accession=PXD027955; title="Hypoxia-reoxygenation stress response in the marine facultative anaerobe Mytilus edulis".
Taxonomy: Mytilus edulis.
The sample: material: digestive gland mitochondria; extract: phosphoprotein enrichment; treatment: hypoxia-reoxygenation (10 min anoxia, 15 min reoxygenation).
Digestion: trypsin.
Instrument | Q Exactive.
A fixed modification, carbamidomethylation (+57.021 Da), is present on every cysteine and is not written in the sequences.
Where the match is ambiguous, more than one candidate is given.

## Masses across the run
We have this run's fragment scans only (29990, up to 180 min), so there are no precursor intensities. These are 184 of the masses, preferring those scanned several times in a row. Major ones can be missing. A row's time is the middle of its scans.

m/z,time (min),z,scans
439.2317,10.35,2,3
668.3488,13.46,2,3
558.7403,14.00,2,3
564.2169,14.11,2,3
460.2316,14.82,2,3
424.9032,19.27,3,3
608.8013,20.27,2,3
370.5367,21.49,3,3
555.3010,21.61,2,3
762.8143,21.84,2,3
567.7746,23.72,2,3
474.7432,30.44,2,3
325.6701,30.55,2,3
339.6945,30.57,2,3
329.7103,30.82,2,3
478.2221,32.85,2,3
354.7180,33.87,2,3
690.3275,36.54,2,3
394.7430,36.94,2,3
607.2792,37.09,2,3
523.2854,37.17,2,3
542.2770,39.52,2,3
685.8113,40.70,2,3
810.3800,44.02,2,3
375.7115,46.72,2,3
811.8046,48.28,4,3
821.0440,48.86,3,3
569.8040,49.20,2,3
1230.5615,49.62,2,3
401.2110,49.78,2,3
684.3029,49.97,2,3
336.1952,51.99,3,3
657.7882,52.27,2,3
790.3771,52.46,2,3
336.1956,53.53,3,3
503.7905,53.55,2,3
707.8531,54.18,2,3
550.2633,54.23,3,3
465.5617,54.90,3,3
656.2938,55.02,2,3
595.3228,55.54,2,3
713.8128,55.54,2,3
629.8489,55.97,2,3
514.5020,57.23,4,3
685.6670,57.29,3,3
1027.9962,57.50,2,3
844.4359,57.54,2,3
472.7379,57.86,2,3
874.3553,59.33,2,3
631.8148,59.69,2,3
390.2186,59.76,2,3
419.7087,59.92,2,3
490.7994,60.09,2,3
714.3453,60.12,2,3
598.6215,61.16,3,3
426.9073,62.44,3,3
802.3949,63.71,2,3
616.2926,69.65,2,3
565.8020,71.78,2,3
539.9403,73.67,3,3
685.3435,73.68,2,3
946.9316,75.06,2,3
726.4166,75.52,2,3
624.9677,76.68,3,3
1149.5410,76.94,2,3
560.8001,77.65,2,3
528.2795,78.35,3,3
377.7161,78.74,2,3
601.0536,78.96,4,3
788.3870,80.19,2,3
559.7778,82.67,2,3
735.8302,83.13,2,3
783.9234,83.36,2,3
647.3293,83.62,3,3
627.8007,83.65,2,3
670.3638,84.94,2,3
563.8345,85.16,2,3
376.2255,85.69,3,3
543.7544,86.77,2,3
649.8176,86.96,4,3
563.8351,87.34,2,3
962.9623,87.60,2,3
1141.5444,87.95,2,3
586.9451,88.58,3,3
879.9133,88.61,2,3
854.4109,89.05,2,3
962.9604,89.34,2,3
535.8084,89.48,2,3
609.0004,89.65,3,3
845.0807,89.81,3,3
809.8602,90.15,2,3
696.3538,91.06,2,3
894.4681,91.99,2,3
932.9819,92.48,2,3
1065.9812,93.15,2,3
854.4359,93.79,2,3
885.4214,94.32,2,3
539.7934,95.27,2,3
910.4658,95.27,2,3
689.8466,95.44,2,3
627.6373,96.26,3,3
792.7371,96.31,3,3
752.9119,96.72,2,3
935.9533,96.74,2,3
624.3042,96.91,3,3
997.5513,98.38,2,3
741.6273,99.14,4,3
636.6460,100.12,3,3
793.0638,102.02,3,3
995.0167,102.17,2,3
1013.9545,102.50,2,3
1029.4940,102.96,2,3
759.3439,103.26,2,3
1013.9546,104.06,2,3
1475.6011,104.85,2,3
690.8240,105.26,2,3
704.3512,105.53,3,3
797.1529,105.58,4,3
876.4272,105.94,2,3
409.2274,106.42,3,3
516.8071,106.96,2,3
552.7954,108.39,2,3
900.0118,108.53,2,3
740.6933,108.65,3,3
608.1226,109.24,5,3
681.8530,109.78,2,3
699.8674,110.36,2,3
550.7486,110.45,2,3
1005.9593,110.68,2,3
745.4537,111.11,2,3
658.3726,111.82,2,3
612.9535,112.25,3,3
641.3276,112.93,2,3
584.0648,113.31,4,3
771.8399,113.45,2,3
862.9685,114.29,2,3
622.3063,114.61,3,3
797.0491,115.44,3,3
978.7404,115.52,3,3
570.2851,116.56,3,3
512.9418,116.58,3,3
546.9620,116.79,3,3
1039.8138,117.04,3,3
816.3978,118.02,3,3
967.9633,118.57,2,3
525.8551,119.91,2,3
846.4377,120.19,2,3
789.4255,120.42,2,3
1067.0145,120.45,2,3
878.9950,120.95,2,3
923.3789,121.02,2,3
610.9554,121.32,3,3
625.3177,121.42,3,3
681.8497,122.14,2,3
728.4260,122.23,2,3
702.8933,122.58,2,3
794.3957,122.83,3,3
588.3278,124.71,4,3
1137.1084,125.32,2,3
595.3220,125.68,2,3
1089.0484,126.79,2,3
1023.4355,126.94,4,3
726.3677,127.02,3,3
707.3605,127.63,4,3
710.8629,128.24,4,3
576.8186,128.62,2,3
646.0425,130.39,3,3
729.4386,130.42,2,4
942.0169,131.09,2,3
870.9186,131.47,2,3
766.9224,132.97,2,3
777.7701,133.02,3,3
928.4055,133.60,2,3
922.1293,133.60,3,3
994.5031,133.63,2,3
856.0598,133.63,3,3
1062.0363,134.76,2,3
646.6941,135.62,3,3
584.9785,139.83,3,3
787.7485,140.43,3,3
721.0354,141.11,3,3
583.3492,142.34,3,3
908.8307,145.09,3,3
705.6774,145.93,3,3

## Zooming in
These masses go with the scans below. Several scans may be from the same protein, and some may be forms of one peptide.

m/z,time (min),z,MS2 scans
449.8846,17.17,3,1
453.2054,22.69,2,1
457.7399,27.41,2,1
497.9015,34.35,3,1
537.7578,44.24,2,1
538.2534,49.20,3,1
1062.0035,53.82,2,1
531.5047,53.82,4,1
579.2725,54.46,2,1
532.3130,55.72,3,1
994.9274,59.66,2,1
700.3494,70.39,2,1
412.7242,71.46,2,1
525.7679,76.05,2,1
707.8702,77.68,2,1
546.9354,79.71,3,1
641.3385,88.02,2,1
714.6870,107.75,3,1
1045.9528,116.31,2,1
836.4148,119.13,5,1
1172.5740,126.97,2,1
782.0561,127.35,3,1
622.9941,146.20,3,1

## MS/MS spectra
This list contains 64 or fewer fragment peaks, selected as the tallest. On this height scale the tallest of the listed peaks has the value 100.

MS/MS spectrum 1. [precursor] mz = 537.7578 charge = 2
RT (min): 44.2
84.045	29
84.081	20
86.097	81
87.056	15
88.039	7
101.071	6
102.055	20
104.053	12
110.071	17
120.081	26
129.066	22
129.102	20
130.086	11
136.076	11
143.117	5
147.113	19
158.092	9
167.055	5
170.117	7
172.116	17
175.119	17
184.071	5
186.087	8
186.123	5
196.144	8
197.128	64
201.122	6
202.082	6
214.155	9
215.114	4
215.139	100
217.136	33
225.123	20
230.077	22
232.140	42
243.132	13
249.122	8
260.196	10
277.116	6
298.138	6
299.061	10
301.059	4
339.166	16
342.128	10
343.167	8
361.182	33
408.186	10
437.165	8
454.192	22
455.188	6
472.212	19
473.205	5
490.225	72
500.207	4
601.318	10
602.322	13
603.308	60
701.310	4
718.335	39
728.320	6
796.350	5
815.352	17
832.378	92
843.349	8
Ions assigned: 215.139 -> a2; 832.378 -> y7; 86.097 -> imm(L/I); 490.225 -> y4; 603.308 -> y5; 232.140 -> y2; 718.335 -> y6; 361.182 -> y3; 84.045 -> imm(E-18); 454.192 -> b4-18; 230.077 -> internal-ND; 102.055 -> a1; 225.123 -> b2-18; 472.212 -> y4-18; 815.352 -> y7-17; 175.119 -> y1; 339.166 -> b3-18; 87.056 -> imm(N); 243.132 -> b2; 158.092 -> y1-17; 88.039 -> imm(D); 202.082 -> internal-ND-28; 701.310 -> y6-17; 215.114 -> y2-17
Top candidate: EINDIEEGR
Confidence: 0.99

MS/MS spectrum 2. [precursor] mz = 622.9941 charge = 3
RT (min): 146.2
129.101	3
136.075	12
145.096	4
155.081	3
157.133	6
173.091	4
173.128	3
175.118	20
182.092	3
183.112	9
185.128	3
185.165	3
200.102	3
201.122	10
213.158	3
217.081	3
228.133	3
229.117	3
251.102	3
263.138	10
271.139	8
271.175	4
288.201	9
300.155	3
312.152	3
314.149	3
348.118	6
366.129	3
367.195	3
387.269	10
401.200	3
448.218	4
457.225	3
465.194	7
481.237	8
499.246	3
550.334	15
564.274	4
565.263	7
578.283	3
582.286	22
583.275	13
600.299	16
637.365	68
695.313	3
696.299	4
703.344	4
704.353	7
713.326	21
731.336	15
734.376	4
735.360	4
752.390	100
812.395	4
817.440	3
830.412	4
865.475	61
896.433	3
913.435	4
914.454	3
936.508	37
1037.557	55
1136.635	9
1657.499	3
Ions assigned: 752.390 -> y6; 637.365 -> y5; 865.475 -> y7; 1037.557 -> y9; 936.508 -> y8; 582.286 -> b6-18; 713.326 -> b7-18; 175.118 -> y1; 600.299 -> b6; 731.336 -> b7; 550.334 -> y4; 583.275 -> b6-17; 136.075 -> imm(Y); 263.138 -> internal-YV; 201.122 -> internal-VT; 387.269 -> y3; 288.201 -> y2; 183.112 -> internal-VT-18; 1136.635 -> y10; 271.139 -> b3; 481.237 -> b5-18; 465.194 -> internal-DSYV; 157.133 -> internal-AL-28; 348.118 -> internal-DSY-18; 145.096 -> internal-TA-28; 913.435 -> b9-18; 271.175 -> y2-17; 703.344 -> a7; 830.412 -> b8; 173.091 -> internal-TA; 735.360 -> y6-17; 734.376 -> y6-18; 812.395 -> b8-18; 217.081 -> internal-DT; 300.155 -> internal-ALD; 366.129 -> internal-DSY; 155.081 -> internal-TA-18; 401.200 -> internal-ALDT; 185.128 -> internal-AL; 173.128 -> internal-VT-28; 185.165 -> internal-VI-28; 229.117 -> internal-LD; 367.195 -> b4-17; 213.158 -> internal-VI; 200.102 -> b2; 499.246 -> b5; 251.102 -> internal-SY; 182.092 -> b2-18
Top candidate: QAALDTMVTALDSYVIR
Confidence: 0.99

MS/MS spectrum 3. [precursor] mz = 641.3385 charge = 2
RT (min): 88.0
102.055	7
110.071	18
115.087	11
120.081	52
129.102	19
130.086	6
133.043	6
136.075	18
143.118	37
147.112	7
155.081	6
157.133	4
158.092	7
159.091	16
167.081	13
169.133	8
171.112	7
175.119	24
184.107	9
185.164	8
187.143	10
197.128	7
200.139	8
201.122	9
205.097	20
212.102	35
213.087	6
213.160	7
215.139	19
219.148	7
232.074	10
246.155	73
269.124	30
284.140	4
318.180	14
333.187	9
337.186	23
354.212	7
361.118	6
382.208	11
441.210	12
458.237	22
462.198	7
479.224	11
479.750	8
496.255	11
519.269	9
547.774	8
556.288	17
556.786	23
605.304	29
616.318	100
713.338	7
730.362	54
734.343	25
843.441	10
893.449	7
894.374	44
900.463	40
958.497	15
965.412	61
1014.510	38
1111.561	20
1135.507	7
Ions assigned: 616.318 -> y5; 730.362 -> y6; 900.463 -> y8; 1014.510 -> y9; 143.118 -> a2; 269.124 -> internal-PNG; 175.119 -> y1; 556.786 -> y10(2+) iso1; 1111.561 -> y10; 556.288 -> y10(2+); 159.091 -> imm(W); 382.208 -> b4; 843.441 -> y7; 333.187 -> y3; 519.269 -> y4; 547.774 -> y10-17(2+); 171.112 -> b2; 713.338 -> y6-17; 158.092 -> y1-17; 354.212 -> a4
Top candidate: GLPNGLNPWTGR
Confidence: 0.99

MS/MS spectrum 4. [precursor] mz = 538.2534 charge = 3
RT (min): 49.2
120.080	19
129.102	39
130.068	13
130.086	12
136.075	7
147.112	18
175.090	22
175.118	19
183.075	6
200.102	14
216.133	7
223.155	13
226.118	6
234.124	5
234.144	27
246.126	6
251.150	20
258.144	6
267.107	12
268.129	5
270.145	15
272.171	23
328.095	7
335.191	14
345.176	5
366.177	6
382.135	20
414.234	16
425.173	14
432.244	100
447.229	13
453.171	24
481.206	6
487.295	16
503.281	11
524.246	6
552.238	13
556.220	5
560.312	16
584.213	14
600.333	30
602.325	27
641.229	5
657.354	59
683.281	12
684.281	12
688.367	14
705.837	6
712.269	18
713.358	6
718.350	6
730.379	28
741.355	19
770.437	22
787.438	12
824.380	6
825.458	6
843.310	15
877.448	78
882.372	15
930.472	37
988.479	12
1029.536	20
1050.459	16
Ions assigned: 432.244 -> y4; 657.354 -> y7; 129.102 -> y1-18; 930.472 -> y9; 600.333 -> y6; 234.144 -> y2; 453.171 -> internal-ADEH; 175.090 -> a2; 770.437 -> y8; 1029.536 -> y10; 382.135 -> internal-DEH; 741.355 -> y14(2+); 147.112 -> y1; 414.234 -> y4-18; 270.145 -> internal-APT; 843.310 -> b7; 584.213 -> b5; 335.191 -> y3; 130.086 -> y1-17; 267.107 -> internal-EH; 683.281 -> b6; 503.281 -> y5; 216.133 -> y2-18; 366.177 -> internal-EHV; 226.118 -> internal-GPA; 705.837 -> y13(2+); 481.206 -> internal-DEHV; 556.220 -> a5
Top candidate: MADEHVCIGPAPTSK
Confidence: 0.99

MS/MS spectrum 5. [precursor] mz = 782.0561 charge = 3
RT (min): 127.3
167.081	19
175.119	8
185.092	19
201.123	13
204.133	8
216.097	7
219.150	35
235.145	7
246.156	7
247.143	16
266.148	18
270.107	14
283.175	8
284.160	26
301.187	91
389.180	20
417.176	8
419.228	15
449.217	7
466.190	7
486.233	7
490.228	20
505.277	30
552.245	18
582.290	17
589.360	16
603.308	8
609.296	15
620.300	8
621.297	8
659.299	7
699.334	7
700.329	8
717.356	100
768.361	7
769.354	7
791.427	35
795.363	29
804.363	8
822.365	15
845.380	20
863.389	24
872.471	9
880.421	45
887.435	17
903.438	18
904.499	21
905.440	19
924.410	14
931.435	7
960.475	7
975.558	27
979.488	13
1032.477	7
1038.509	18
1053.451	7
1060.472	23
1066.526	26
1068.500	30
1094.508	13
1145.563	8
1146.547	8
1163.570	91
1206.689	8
Ions assigned: 717.356 -> y7; 301.187 -> y3; 1163.570 -> y11; 880.421 -> y8; 219.150 -> a2; 1068.500 -> b10; 505.277 -> y5; 284.160 -> y3-17; 1066.526 -> y10; 863.389 -> y8-17; 490.228 -> b5; 167.081 -> internal-PS-18; 185.092 -> internal-PS; 905.440 -> b9; 582.290 -> y11(2+); 887.435 -> b9-18; 247.143 -> b2; 270.107 -> internal-PDG; 201.123 -> internal-IS; 979.488 -> y9; 417.176 -> internal-PDGF; 204.133 -> y2; 1146.547 -> y11-17; 700.329 -> y7-17; 283.175 -> y3-18; 1145.563 -> y11-18; 620.300 -> y6; 603.308 -> b6; 466.190 -> internal-STNY; 659.299 -> internal-PSVYPD; 216.097 -> internal-TN
Top candidate: FVAGDISTNYLPSVYPDGFPGK
Confidence: 0.99

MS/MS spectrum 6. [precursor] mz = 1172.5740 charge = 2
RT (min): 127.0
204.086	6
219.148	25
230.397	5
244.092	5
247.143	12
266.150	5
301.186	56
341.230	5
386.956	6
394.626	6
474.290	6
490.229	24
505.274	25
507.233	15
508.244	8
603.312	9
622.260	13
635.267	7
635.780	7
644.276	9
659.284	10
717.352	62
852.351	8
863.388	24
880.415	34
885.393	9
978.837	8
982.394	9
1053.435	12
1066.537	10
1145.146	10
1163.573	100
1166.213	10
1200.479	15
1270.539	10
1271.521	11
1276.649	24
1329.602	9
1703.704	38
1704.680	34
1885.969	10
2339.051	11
The same neutral mass as scan 5, in a different charge state and at about the same time. Recurring here: scan 5's b2, b5, b6, y3, y5, y7, y8 and y11.
Ions assigned: 1163.573 -> y11; 717.352 -> y7; 301.186 -> y3; 880.415 -> y8; 505.274 -> y5; 219.148 -> a2; 863.388 -> y8-17; 1276.649 -> y12; 490.229 -> b5; 247.143 -> b2; 603.312 -> b6; 244.092 -> internal-AGD
Top candidate: FVAGDISTNYLPSVYPDGFPGK
Confidence: 0.90

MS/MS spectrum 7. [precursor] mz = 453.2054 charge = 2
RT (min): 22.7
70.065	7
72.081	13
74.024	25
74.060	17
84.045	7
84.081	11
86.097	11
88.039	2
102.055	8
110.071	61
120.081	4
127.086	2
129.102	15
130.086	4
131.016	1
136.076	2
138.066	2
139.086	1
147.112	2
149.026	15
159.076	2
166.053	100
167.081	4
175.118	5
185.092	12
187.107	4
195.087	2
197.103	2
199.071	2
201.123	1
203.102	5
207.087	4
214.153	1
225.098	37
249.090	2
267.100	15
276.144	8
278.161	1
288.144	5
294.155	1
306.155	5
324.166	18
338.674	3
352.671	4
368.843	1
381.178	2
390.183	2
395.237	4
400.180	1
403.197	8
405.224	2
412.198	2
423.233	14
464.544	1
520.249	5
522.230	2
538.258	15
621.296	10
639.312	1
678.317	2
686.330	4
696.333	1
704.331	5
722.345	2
Ions assigned: 166.053 -> y1; 110.071 -> imm(H); 225.098 -> b2; 324.166 -> b3; 74.060 -> imm(T); 267.100 -> y2; 538.258 -> b5; 423.233 -> b4; 72.081 -> imm(V); 621.296 -> b6-18; 102.055 -> y1-64; 203.102 -> y2-64; 520.249 -> b5-18; 306.155 -> b3-18; 187.107 -> internal-SV; 207.087 -> b2-18; 395.237 -> a4; 249.090 -> y2-18; 197.103 -> a2; 405.224 -> b4-18; 722.345 -> b7-18; 88.039 -> imm(D); 639.312 -> b6
Top candidate: HSVVDTTM(ox)
Confidence: 0.99

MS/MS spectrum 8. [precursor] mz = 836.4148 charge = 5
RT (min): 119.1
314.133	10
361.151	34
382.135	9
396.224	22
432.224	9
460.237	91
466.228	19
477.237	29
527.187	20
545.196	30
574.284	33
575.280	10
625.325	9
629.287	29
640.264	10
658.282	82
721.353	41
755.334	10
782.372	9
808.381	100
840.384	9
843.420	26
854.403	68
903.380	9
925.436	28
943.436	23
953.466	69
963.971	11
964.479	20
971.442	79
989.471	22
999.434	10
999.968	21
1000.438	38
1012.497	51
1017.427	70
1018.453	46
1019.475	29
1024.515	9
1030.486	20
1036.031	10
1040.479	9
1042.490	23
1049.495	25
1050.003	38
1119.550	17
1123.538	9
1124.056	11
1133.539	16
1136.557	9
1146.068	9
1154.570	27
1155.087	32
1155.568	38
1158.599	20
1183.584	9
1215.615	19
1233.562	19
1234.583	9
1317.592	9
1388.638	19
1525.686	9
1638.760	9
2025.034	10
Ions assigned: 658.282 -> b5; 953.466 -> b8; 854.403 -> b7; 1012.497 -> b19(2+); 545.196 -> b4; 477.237 -> b8(2+); 629.287 -> y5; 843.420 -> y7; 989.471 -> y26(3+); 964.479 -> y16(2+) iso1; 527.187 -> b4-18; 466.228 -> y4; 1233.562 -> y10; 1119.550 -> y9; 963.971 -> y16(2+); 640.264 -> b5-18; 755.334 -> b6; 382.135 -> b3
Top candidate: EHDYLPVVVASPSDGEVTKEPPPKEELNFETLYFDGK as its M+2 isotope
Confidence: 0.90

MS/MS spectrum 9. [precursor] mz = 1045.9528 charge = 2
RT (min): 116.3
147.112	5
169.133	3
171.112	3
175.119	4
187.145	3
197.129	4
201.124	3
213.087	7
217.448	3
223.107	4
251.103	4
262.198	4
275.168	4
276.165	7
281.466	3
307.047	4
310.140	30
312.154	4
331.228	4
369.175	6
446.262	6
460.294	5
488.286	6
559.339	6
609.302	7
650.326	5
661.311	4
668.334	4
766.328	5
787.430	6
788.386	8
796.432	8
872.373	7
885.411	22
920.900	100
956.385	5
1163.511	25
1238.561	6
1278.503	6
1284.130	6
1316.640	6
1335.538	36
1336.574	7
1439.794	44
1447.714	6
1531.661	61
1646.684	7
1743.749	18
Ions assigned: 920.900 -> y16(2+); 1531.661 -> y13; 1335.538 -> y11; 310.140 -> internal-PPD; 1163.511 -> y9; 885.411 -> y7; 1743.749 -> y15; 609.302 -> y5; 872.373 -> y15(2+); 213.087 -> internal-PD; 276.165 -> y2; 1646.684 -> y14; 369.175 -> internal-DPVG; 1278.503 -> y10; 766.328 -> y13(2+); 312.154 -> internal-DPV; 175.119 -> y1; 223.107 -> a2; 197.129 -> internal-PV; 251.103 -> b2; 169.133 -> internal-PV-28
Top candidate: SYPPDPVGDYDFEGFETR
Confidence: 0.99

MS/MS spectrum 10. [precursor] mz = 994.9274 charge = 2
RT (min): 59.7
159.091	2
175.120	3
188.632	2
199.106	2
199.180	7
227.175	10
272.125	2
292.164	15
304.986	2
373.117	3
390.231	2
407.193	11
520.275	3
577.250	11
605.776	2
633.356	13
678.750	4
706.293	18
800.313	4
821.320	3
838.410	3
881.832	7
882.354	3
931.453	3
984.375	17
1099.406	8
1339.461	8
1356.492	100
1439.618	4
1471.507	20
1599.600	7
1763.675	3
Ions assigned: 1356.492 -> y10; 1471.507 -> y11; 706.293 -> y5; 984.375 -> y7; 292.164 -> internal-YK; 633.356 -> b5; 407.193 -> internal-YKD; 577.250 -> y4; 227.175 -> b2; 1339.461 -> y10-17; 1099.406 -> y8; 1599.600 -> y12; 199.180 -> a2; 881.832 -> y13(2+); 800.313 -> y12(2+); 678.750 -> y10(2+); 373.117 -> internal-DPC; 821.320 -> y6; 520.275 -> internal-LYKD; 175.120 -> y1; 390.231 -> b3
Top candidate: ILYKDPCDYDENQCR
Confidence: 0.99

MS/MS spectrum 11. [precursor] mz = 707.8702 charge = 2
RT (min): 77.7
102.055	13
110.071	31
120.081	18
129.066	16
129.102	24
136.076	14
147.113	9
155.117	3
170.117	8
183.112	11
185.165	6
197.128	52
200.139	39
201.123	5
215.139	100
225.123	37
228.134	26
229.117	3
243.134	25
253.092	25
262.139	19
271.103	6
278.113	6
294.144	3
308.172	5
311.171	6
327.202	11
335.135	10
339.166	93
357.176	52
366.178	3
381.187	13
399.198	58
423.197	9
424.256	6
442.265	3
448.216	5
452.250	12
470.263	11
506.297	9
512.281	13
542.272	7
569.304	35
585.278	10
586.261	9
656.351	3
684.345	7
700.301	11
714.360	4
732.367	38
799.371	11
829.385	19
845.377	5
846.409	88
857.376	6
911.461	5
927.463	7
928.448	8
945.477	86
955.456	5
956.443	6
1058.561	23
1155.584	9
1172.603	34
Ions assigned: 215.139 -> a2; 339.166 -> b3-18; 846.409 -> y7; 945.477 -> y8; 399.198 -> y3; 357.176 -> b3; 200.139 -> internal-IN-28; 732.367 -> y6; 225.123 -> b2-18; 569.304 -> y5; 1172.603 -> y10; 110.071 -> imm(H); 228.134 -> internal-IN; 243.134 -> b2; 253.092 -> internal-HD; 129.102 -> y1-18; 1058.561 -> y9; 829.385 -> y7-17; 262.139 -> y2; 136.076 -> imm(Y); 102.055 -> a1; 512.281 -> y4; 381.187 -> y3-18; 452.250 -> b4-18; 327.202 -> internal-NLV; 470.263 -> b4; 335.135 -> internal-NYG; 1155.584 -> y10-17; 423.197 -> internal-GLHD; 147.113 -> y1; 928.448 -> y8-17; 927.463 -> y8-18; 278.113 -> internal-NY; 448.216 -> internal-NYGL; 308.172 -> internal-GLH; 714.360 -> y6-18; 442.265 -> a4; 366.178 -> internal-LHD
Top candidate: EINLVNYGLHDK
Confidence: 0.99

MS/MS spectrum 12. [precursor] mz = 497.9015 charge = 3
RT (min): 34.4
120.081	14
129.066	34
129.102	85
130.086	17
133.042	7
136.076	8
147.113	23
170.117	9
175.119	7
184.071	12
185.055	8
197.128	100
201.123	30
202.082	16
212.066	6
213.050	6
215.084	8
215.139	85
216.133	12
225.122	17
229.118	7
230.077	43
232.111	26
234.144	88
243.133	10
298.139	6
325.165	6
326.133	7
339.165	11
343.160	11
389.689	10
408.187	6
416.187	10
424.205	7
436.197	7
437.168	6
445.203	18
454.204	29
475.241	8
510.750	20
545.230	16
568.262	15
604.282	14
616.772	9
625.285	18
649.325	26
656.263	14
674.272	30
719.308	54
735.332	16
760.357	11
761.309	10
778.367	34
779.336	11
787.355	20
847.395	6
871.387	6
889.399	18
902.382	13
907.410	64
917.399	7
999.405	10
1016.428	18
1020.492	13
Against scan 1, this peptide measures about 417.18 Da heavier. The peaks in common include that scan's b2. Shifted by that mass: that scan's y2 to 649.325 (y6 here), y3 to 778.367 (y7 here), y4 to 907.410 (y8 here), y5 to 1020.492 (y9 here).
Ions assigned: 234.144 -> y2; 129.102 -> y1-18; 215.139 -> a2; 907.410 -> y8; 230.077 -> internal-ND; 778.367 -> y7; 201.123 -> internal-DI-28; 454.204 -> y8(2+); 649.325 -> y6; 147.113 -> y1; 510.750 -> y9(2+); 445.203 -> y8-18(2+); 889.399 -> y8-18; 625.285 -> y11(2+); 225.122 -> b2-18; 130.086 -> y1-17; 202.082 -> internal-ND-28; 568.262 -> y10(2+); 1020.492 -> y9; 216.133 -> y2-18; 760.357 -> y7-18; 343.160 -> internal-IND; 339.165 -> b3-18; 416.187 -> internal-GRSD; 243.133 -> b2; 389.689 -> y7(2+); 616.772 -> y11-17(2+); 229.118 -> internal-DI; 325.165 -> y6(2+)
Top candidate: EINDIEEGRSDSK
Confidence: 0.99

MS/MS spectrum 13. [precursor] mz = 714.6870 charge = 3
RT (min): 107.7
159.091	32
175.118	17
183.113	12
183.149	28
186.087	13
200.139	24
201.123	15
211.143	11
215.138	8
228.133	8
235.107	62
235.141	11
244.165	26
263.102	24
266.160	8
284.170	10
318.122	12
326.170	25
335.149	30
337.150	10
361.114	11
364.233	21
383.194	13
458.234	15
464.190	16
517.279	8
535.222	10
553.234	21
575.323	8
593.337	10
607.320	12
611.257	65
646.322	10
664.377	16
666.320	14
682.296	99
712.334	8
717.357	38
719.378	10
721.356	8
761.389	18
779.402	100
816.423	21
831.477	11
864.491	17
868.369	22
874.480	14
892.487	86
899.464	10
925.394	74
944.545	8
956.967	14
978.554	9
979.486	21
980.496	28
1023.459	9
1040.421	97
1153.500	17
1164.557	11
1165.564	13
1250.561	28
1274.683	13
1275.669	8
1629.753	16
Ions assigned: 779.402 -> b7; 682.296 -> y5; 1040.421 -> y8; 892.487 -> b8; 925.394 -> y7; 611.257 -> y4; 159.091 -> imm(W); 335.149 -> y2; 183.149 -> internal-IP-28; 1250.561 -> y10; 326.170 -> internal-DIP; 868.369 -> y6; 364.233 -> b3; 761.389 -> b7-18; 864.491 -> a8; 1153.500 -> y9; 175.118 -> y1; 664.377 -> b6; 464.190 -> y3; 874.480 -> b8-18; 383.194 -> internal-PIDG; 318.122 -> y2-17; 211.143 -> internal-IP; 593.337 -> b5; 575.323 -> b5-18
Top candidate: LLHTQADIPIDGWAFECR
Confidence: 0.99

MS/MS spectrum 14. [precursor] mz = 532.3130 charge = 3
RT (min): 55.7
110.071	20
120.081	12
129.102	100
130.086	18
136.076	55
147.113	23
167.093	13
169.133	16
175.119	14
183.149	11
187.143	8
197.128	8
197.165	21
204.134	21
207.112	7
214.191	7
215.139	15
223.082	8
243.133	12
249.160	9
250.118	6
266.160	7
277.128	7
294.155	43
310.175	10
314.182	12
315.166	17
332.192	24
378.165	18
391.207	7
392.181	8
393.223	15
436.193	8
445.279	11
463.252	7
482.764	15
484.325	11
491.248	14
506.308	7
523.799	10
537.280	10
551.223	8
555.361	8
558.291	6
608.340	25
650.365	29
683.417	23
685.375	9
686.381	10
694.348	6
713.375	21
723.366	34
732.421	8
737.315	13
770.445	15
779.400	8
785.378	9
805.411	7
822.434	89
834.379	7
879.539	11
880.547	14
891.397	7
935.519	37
Ions assigned: none made
Top candidate: no confident match

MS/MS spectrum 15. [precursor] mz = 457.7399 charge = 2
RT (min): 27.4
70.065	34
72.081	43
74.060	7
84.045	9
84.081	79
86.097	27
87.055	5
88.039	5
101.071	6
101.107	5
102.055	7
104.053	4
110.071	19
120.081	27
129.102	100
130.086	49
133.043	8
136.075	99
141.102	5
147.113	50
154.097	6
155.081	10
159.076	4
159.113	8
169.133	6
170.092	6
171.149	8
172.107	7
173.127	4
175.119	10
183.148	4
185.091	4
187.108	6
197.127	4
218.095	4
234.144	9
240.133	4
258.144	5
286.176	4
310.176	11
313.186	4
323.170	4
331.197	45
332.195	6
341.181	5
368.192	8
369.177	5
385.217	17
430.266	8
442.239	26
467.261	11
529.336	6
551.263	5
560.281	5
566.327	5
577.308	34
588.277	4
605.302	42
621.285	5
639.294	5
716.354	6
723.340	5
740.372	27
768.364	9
Ions assigned: 129.102 -> y1-18; 136.075 -> imm(Y); 84.081 -> imm(K-17); 147.113 -> y1; 130.086 -> y1-17; 605.302 -> b5; 577.308 -> a5; 86.097 -> imm(L/I); 740.372 -> a6; 442.239 -> b4; 385.217 -> b3; 310.176 -> y2; 768.364 -> b6; 368.192 -> b3-17; 101.107 -> imm(K); 88.039 -> imm(D); 588.277 -> b5-17
Top candidate: RLDGYYK
Confidence: 0.85
Lower-ranked matches: none of these (confidence 0.15)

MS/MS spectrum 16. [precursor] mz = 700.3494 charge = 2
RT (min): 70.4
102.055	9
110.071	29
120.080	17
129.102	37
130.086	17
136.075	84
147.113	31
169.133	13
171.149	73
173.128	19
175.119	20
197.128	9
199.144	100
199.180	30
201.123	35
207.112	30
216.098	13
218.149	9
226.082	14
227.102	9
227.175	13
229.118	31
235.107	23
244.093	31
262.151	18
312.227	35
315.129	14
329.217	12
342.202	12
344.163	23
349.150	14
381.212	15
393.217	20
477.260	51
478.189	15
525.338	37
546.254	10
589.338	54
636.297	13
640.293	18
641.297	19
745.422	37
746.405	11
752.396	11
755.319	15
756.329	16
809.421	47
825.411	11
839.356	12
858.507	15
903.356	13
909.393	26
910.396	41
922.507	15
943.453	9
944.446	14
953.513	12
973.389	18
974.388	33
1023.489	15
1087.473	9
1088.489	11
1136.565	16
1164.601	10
Ions assigned: 136.075 -> imm(Y); 589.338 -> y5; 809.421 -> y7; 745.422 -> y7-64; 525.338 -> y5-64; 129.102 -> y1-18; 147.113 -> y1; 207.112 -> a2; 235.107 -> b2; 344.163 -> internal-PVM(ox); 393.217 -> y3; 130.086 -> y1-17; 478.189 -> b4; 922.507 -> y8; 858.507 -> y8-64; 315.129 -> internal-ANE; 349.150 -> b3; 329.217 -> y3-64; 752.396 -> y6; 102.055 -> imm(E)
Top candidate: YANEIGYPVM(ox)VK
Confidence: 0.99
Looks chimeric with: VVLIAM(ox)DGSDYAK, charge 2, m/z 699.35; its peaks: 199.144 -> b2; 218.149 -> y2; 312.227 -> b3; 381.212 -> y3; 640.293 -> y6; 755.319 -> y7; 973.389 -> y9

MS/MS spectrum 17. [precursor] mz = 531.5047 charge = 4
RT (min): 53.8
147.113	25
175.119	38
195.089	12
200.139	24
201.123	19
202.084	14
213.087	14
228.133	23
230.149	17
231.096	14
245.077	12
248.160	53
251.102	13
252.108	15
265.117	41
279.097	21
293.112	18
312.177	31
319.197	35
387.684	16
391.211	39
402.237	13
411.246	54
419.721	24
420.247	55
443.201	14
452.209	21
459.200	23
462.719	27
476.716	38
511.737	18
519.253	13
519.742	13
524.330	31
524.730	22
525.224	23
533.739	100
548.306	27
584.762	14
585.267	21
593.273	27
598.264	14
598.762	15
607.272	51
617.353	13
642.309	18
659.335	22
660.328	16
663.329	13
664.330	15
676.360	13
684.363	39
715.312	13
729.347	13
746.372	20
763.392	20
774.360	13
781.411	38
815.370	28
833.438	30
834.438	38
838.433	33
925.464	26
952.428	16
Ions assigned: 533.739 -> b9(2+); 420.247 -> y4; 248.160 -> y2; 607.272 -> b10(2+); 265.117 -> a2; 476.716 -> b8(2+); 319.197 -> y3; 815.370 -> b7; 548.306 -> y5; 147.113 -> y1; 200.139 -> internal-LN-28; 525.224 -> b9-17(2+); 228.133 -> internal-LN; 659.335 -> y6-17; 524.730 -> b9-18(2+); 763.392 -> y7; 746.372 -> y7-17; 293.112 -> b2; 230.149 -> y2-18; 952.428 -> b8; 252.108 -> internal-NH; 598.762 -> b10-17(2+); 598.264 -> b10-18(2+); 402.237 -> y4-18; 715.312 -> b12-18(2+); 676.360 -> y6; 195.089 -> internal-GH
Top candidate: YEGHTLNHNFFSQQTATK
Confidence: 0.99
Looks chimeric with: EEYDESGPCIVHR, charge 3, m/z 530.90; its peaks: 175.119 -> y1; 312.177 -> y2; 411.246 -> y3; 524.330 -> y4; 684.363 -> y5; 781.411 -> y6; 838.433 -> y7; 925.464 -> y8

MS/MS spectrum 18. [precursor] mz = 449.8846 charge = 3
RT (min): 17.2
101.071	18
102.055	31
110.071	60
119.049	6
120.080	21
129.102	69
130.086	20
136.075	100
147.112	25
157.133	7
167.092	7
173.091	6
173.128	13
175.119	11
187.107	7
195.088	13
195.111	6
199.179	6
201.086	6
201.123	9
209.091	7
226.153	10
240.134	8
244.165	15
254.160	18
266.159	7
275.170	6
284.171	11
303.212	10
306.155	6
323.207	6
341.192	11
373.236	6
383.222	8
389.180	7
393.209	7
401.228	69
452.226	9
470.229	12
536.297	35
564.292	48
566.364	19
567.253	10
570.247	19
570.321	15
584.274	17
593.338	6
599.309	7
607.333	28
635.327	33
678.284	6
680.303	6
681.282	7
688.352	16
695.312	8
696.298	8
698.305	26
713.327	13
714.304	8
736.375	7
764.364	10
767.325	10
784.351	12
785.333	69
Ions assigned: 136.075 -> imm(Y); 129.102 -> y1-18; 401.228 -> b3; 110.071 -> imm(H); 564.292 -> b4; 536.297 -> a4; 635.327 -> b5; 102.055 -> imm(E); 607.333 -> a5; 147.112 -> y1; 120.080 -> imm(F); 130.086 -> y1-17; 254.160 -> b2; 584.274 -> y5; 195.088 -> internal-GH; 713.327 -> y6; 784.351 -> y7; 470.229 -> y4; 341.192 -> y3; 284.171 -> y2; 764.364 -> b6; 567.253 -> y5-17; 767.325 -> y7-17; 452.226 -> y4-18; 695.312 -> y6-18; 383.222 -> b3-18; 696.298 -> y6-17; 266.159 -> y2-18; 167.092 -> internal-GH-28; 736.375 -> a6; 173.091 -> internal-AE-28; 373.236 -> a3; 201.086 -> internal-AE
Top candidate: RPFYAENEGHK
Confidence: 0.99

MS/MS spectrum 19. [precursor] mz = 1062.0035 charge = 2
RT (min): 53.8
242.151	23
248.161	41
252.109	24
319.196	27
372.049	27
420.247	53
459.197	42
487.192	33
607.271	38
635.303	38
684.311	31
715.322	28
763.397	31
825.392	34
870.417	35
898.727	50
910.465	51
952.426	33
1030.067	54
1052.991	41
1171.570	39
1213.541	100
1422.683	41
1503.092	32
Same neutral mass as scan 17, in a different charge state and at about the same time. Recurring here: that scan's b8, b10(2+), y2, y3, y4 and y7.
Ions assigned: 1213.541 -> b10; 420.247 -> y4; 910.465 -> y8; 459.197 -> a4; 1052.991 -> parent-18(2+); 1422.683 -> y12; 248.161 -> y2; 1171.570 -> y10; 607.271 -> b10(2+); 487.192 -> b4; 952.426 -> b8; 763.397 -> y7; 715.322 -> b12-18(2+); 319.196 -> y3; 252.109 -> internal-NH
Top candidate: YEGHTLNHNFFSQQTATK
Confidence: 0.90

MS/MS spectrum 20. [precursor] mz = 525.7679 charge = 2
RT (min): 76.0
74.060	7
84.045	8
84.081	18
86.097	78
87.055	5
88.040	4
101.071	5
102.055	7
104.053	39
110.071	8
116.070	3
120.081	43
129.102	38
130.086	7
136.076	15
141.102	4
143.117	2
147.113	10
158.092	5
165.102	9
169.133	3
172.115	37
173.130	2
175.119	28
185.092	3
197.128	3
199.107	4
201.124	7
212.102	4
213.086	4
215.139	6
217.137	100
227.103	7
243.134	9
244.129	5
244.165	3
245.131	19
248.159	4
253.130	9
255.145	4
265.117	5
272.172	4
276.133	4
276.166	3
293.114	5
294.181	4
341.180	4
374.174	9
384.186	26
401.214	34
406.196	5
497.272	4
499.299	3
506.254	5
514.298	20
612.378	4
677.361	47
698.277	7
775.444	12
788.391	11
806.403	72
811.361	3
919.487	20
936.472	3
Ions assigned: 217.137 -> a2; 86.097 -> imm(L/I); 806.403 -> y6; 677.361 -> y5; 104.053 -> imm(M); 401.214 -> y3; 175.119 -> y1; 384.186 -> y3-17; 514.298 -> y4; 919.487 -> y7; 245.131 -> b2; 136.076 -> imm(Y); 788.391 -> y6-18; 243.134 -> internal-LE; 374.174 -> b3; 84.045 -> imm(E-18); 102.055 -> imm(E); 227.103 -> internal-PE; 215.139 -> internal-LE-28; 293.114 -> internal-EY; 158.092 -> y1-17; 265.117 -> internal-EY-28; 406.196 -> internal-LEY; 199.107 -> internal-PE-28; 497.272 -> y4-17
Top candidate: MLEYLPER
Confidence: 0.99

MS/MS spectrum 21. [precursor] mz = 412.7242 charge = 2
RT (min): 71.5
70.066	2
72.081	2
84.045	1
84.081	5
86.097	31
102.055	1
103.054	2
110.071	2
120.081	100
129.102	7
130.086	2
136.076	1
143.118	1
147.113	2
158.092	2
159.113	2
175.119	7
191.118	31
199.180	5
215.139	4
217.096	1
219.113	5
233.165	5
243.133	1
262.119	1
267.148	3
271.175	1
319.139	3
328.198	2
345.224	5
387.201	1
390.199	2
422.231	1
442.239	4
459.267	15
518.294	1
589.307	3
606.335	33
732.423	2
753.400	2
Ions assigned: 120.081 -> imm(F); 606.335 -> y5; 191.118 -> a2; 86.097 -> imm(L/I); 459.267 -> y4; 175.119 -> y1; 219.113 -> b2; 345.224 -> y3; 442.239 -> y4-17; 589.307 -> y5-17; 319.139 -> internal-FNG; 158.092 -> y1-17; 753.400 -> y6; 328.198 -> y3-17; 262.119 -> internal-FN; 271.175 -> y2-17
Top candidate: AFFNGLR
Confidence: 0.99

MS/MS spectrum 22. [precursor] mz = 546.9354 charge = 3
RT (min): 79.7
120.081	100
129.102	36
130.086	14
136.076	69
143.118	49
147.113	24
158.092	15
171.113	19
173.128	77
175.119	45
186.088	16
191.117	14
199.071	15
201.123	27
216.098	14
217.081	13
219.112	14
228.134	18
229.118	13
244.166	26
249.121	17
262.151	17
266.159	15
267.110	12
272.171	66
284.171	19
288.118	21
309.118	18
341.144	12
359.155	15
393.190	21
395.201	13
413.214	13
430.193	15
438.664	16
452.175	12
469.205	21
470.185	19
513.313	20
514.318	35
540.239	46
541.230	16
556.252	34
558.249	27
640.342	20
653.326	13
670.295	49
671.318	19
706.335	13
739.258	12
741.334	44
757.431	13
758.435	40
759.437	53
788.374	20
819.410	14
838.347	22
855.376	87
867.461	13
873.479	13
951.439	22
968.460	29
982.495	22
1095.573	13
Ions assigned: 855.376 -> y7; 136.076 -> imm(Y); 670.295 -> y5; 540.239 -> b6-18; 175.119 -> y1; 741.334 -> y6; 556.252 -> y4; 968.460 -> y8; 558.249 -> b6; 838.347 -> y7-17; 951.439 -> y8-17; 393.190 -> y3; 288.118 -> internal-ASE; 469.205 -> b5-18; 470.185 -> b5-17; 262.151 -> y2; 541.230 -> b6-17; 359.155 -> internal-ASEA; 158.092 -> y1-17; 413.214 -> internal-LNAN; 653.326 -> b7-18
Top candidate: QASEAAILNANYMSR
Confidence: 0.99

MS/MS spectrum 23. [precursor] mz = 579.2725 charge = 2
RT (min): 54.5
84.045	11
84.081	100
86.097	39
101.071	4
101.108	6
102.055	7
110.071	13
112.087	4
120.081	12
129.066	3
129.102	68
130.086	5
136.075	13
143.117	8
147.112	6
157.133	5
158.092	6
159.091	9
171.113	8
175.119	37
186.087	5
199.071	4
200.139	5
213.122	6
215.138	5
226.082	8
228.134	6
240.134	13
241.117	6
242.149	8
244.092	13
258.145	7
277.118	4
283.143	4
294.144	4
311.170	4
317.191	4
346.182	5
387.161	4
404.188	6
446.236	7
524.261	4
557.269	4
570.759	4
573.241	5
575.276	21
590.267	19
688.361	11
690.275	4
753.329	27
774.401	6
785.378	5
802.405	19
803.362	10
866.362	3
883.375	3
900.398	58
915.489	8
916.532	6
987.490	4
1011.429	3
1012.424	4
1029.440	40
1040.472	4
Ions assigned: 84.081 -> imm(K-17); 900.398 -> y6; 1029.440 -> y7; 175.119 -> y1; 753.329 -> y5; 590.267 -> y4; 136.075 -> imm(Y); 240.134 -> b2-18; 120.081 -> imm(F); 84.045 -> imm(E-18); 159.091 -> imm(W); 258.145 -> b2; 102.055 -> imm(E); 404.188 -> y3; 241.117 -> b2-17; 158.092 -> y1-17; 101.108 -> a1; 573.241 -> y4-17; 1012.424 -> y7-18 iso1; 112.087 -> imm(R-17); 387.161 -> y3-17; 570.759 -> parent-17(2+); 883.375 -> y6-17; 1011.429 -> y7-18
Top candidate: KEFYWNDR
Confidence: 0.99

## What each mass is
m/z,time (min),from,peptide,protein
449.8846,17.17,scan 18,RPFYAENEGHK,Small ribosomal subunit protein uS5m (A0A8S3TQ55)
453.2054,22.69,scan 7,HSVVDTTM(ox),Uncharacterized protein (A0A8S3TCP7)
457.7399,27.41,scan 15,RLDGYYK,Glycine cleavage system P protein (A0A8S3R8L1)
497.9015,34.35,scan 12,EINDIEEGRSDSK,Glycine cleavage system P protein (A0A8S3R8L1)
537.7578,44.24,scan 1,EINDIEEGR,Glycine cleavage system P protein (A0A8S3R8L1)
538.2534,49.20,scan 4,MADEHVCIGPAPTSK,propionyl-CoA carboxylase (A0A8S3R5Q7)
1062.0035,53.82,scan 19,YEGHTLNHNFFSQQTATK,Small ribosomal subunit protein uS5m (A0A8S3TQ55)
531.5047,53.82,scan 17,YEGHTLNHNFFSQQTATK,Small ribosomal subunit protein uS5m (A0A8S3TQ55)
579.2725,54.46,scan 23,KEFYWNDR,propionyl-CoA carboxylase (A0A8S3R5Q7)
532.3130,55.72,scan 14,unknown,-
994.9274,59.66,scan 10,ILYKDPCDYDENQCR,Chitin-binding type-2 domain-containing protein (A0A8S3PRA8)
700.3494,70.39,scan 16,YANEIGYPVM(ox)VK,propionyl-CoA carboxylase (A0A8S3R5Q7)
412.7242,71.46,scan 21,AFFNGLR,Small ribosomal subunit protein uS5m (A0A8S3TQ55)
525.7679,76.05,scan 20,MLEYLPER,propionyl-CoA carboxylase (A0A8S3R5Q7)
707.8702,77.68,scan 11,EINLVNYGLHDK,Uncharacterized protein (A0A8S3TCP7)
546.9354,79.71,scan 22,QASEAAILNANYMSR,Glycine cleavage system P protein (A0A8S3R8L1)
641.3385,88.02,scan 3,GLPNGLNPWTGR,Chitin-binding type-2 domain-containing protein (A0A8S3PRA8)
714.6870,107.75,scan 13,LLHTQADIPIDGWAFECR,propionyl-CoA carboxylase (A0A8S3R5Q7)
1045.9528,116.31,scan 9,SYPPDPVGDYDFEGFETR,Small ribosomal subunit protein uS5m (A0A8S3TQ55)
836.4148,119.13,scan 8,EHDYLPVVVASPSDGEVTKEPPPKEELNFETLYFDGK as its M+2 isotope,Small ribosomal subunit protein uS5m (A0A8S3TQ55)
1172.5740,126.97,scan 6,FVAGDISTNYLPSVYPDGFPGK,propionyl-CoA carboxylase (A0A8S3R5Q7)
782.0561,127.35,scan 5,FVAGDISTNYLPSVYPDGFPGK,propionyl-CoA carboxylase (A0A8S3R5Q7)
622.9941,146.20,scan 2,QAALDTMVTALDSYVIR,propionyl-CoA carboxylase (A0A8S3R5Q7)

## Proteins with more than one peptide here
- Scans 1, 12, 15 and 22: 4 peptides of Glycine cleavage system P protein (MEDL_18607, A0A8S3R8L1). These scans cover residues 813-834 and 878-890 of its 973 residues.
- Scans 2, 4, 5, 6, 13, 16, 20 and 23: 7 peptides of propionyl-CoA carboxylase (MEDL_16822, A0A8S3R5Q7). These scans cover residues 40-47, 58-72, 161-172, 315-332, 393-409, 427-448 and 535-542 of its 617 residues.
- Scans 3 and 10: 2 peptides of Chitin-binding type-2 domain-containing protein (MEDL_1454, A0A8S3PRA8). These scans cover residues 145-159 and 176-187 of its 228 residues.
- Scans 7 and 11: 2 peptides of Uncharacterized protein (MEDL_41114, A0A8S3TCP7). These scans cover residues 214-225 and 296-303 of its 303 residues.
- Scans 8, 9, 17, 18, 19 and 21: 5 peptides of Small ribosomal subunit protein uS5m (MEDL_46201, A0A8S3TQ55). These scans cover residues 156-173, 237-254, 301-307, 329-365 and 374-384 of its 420 residues.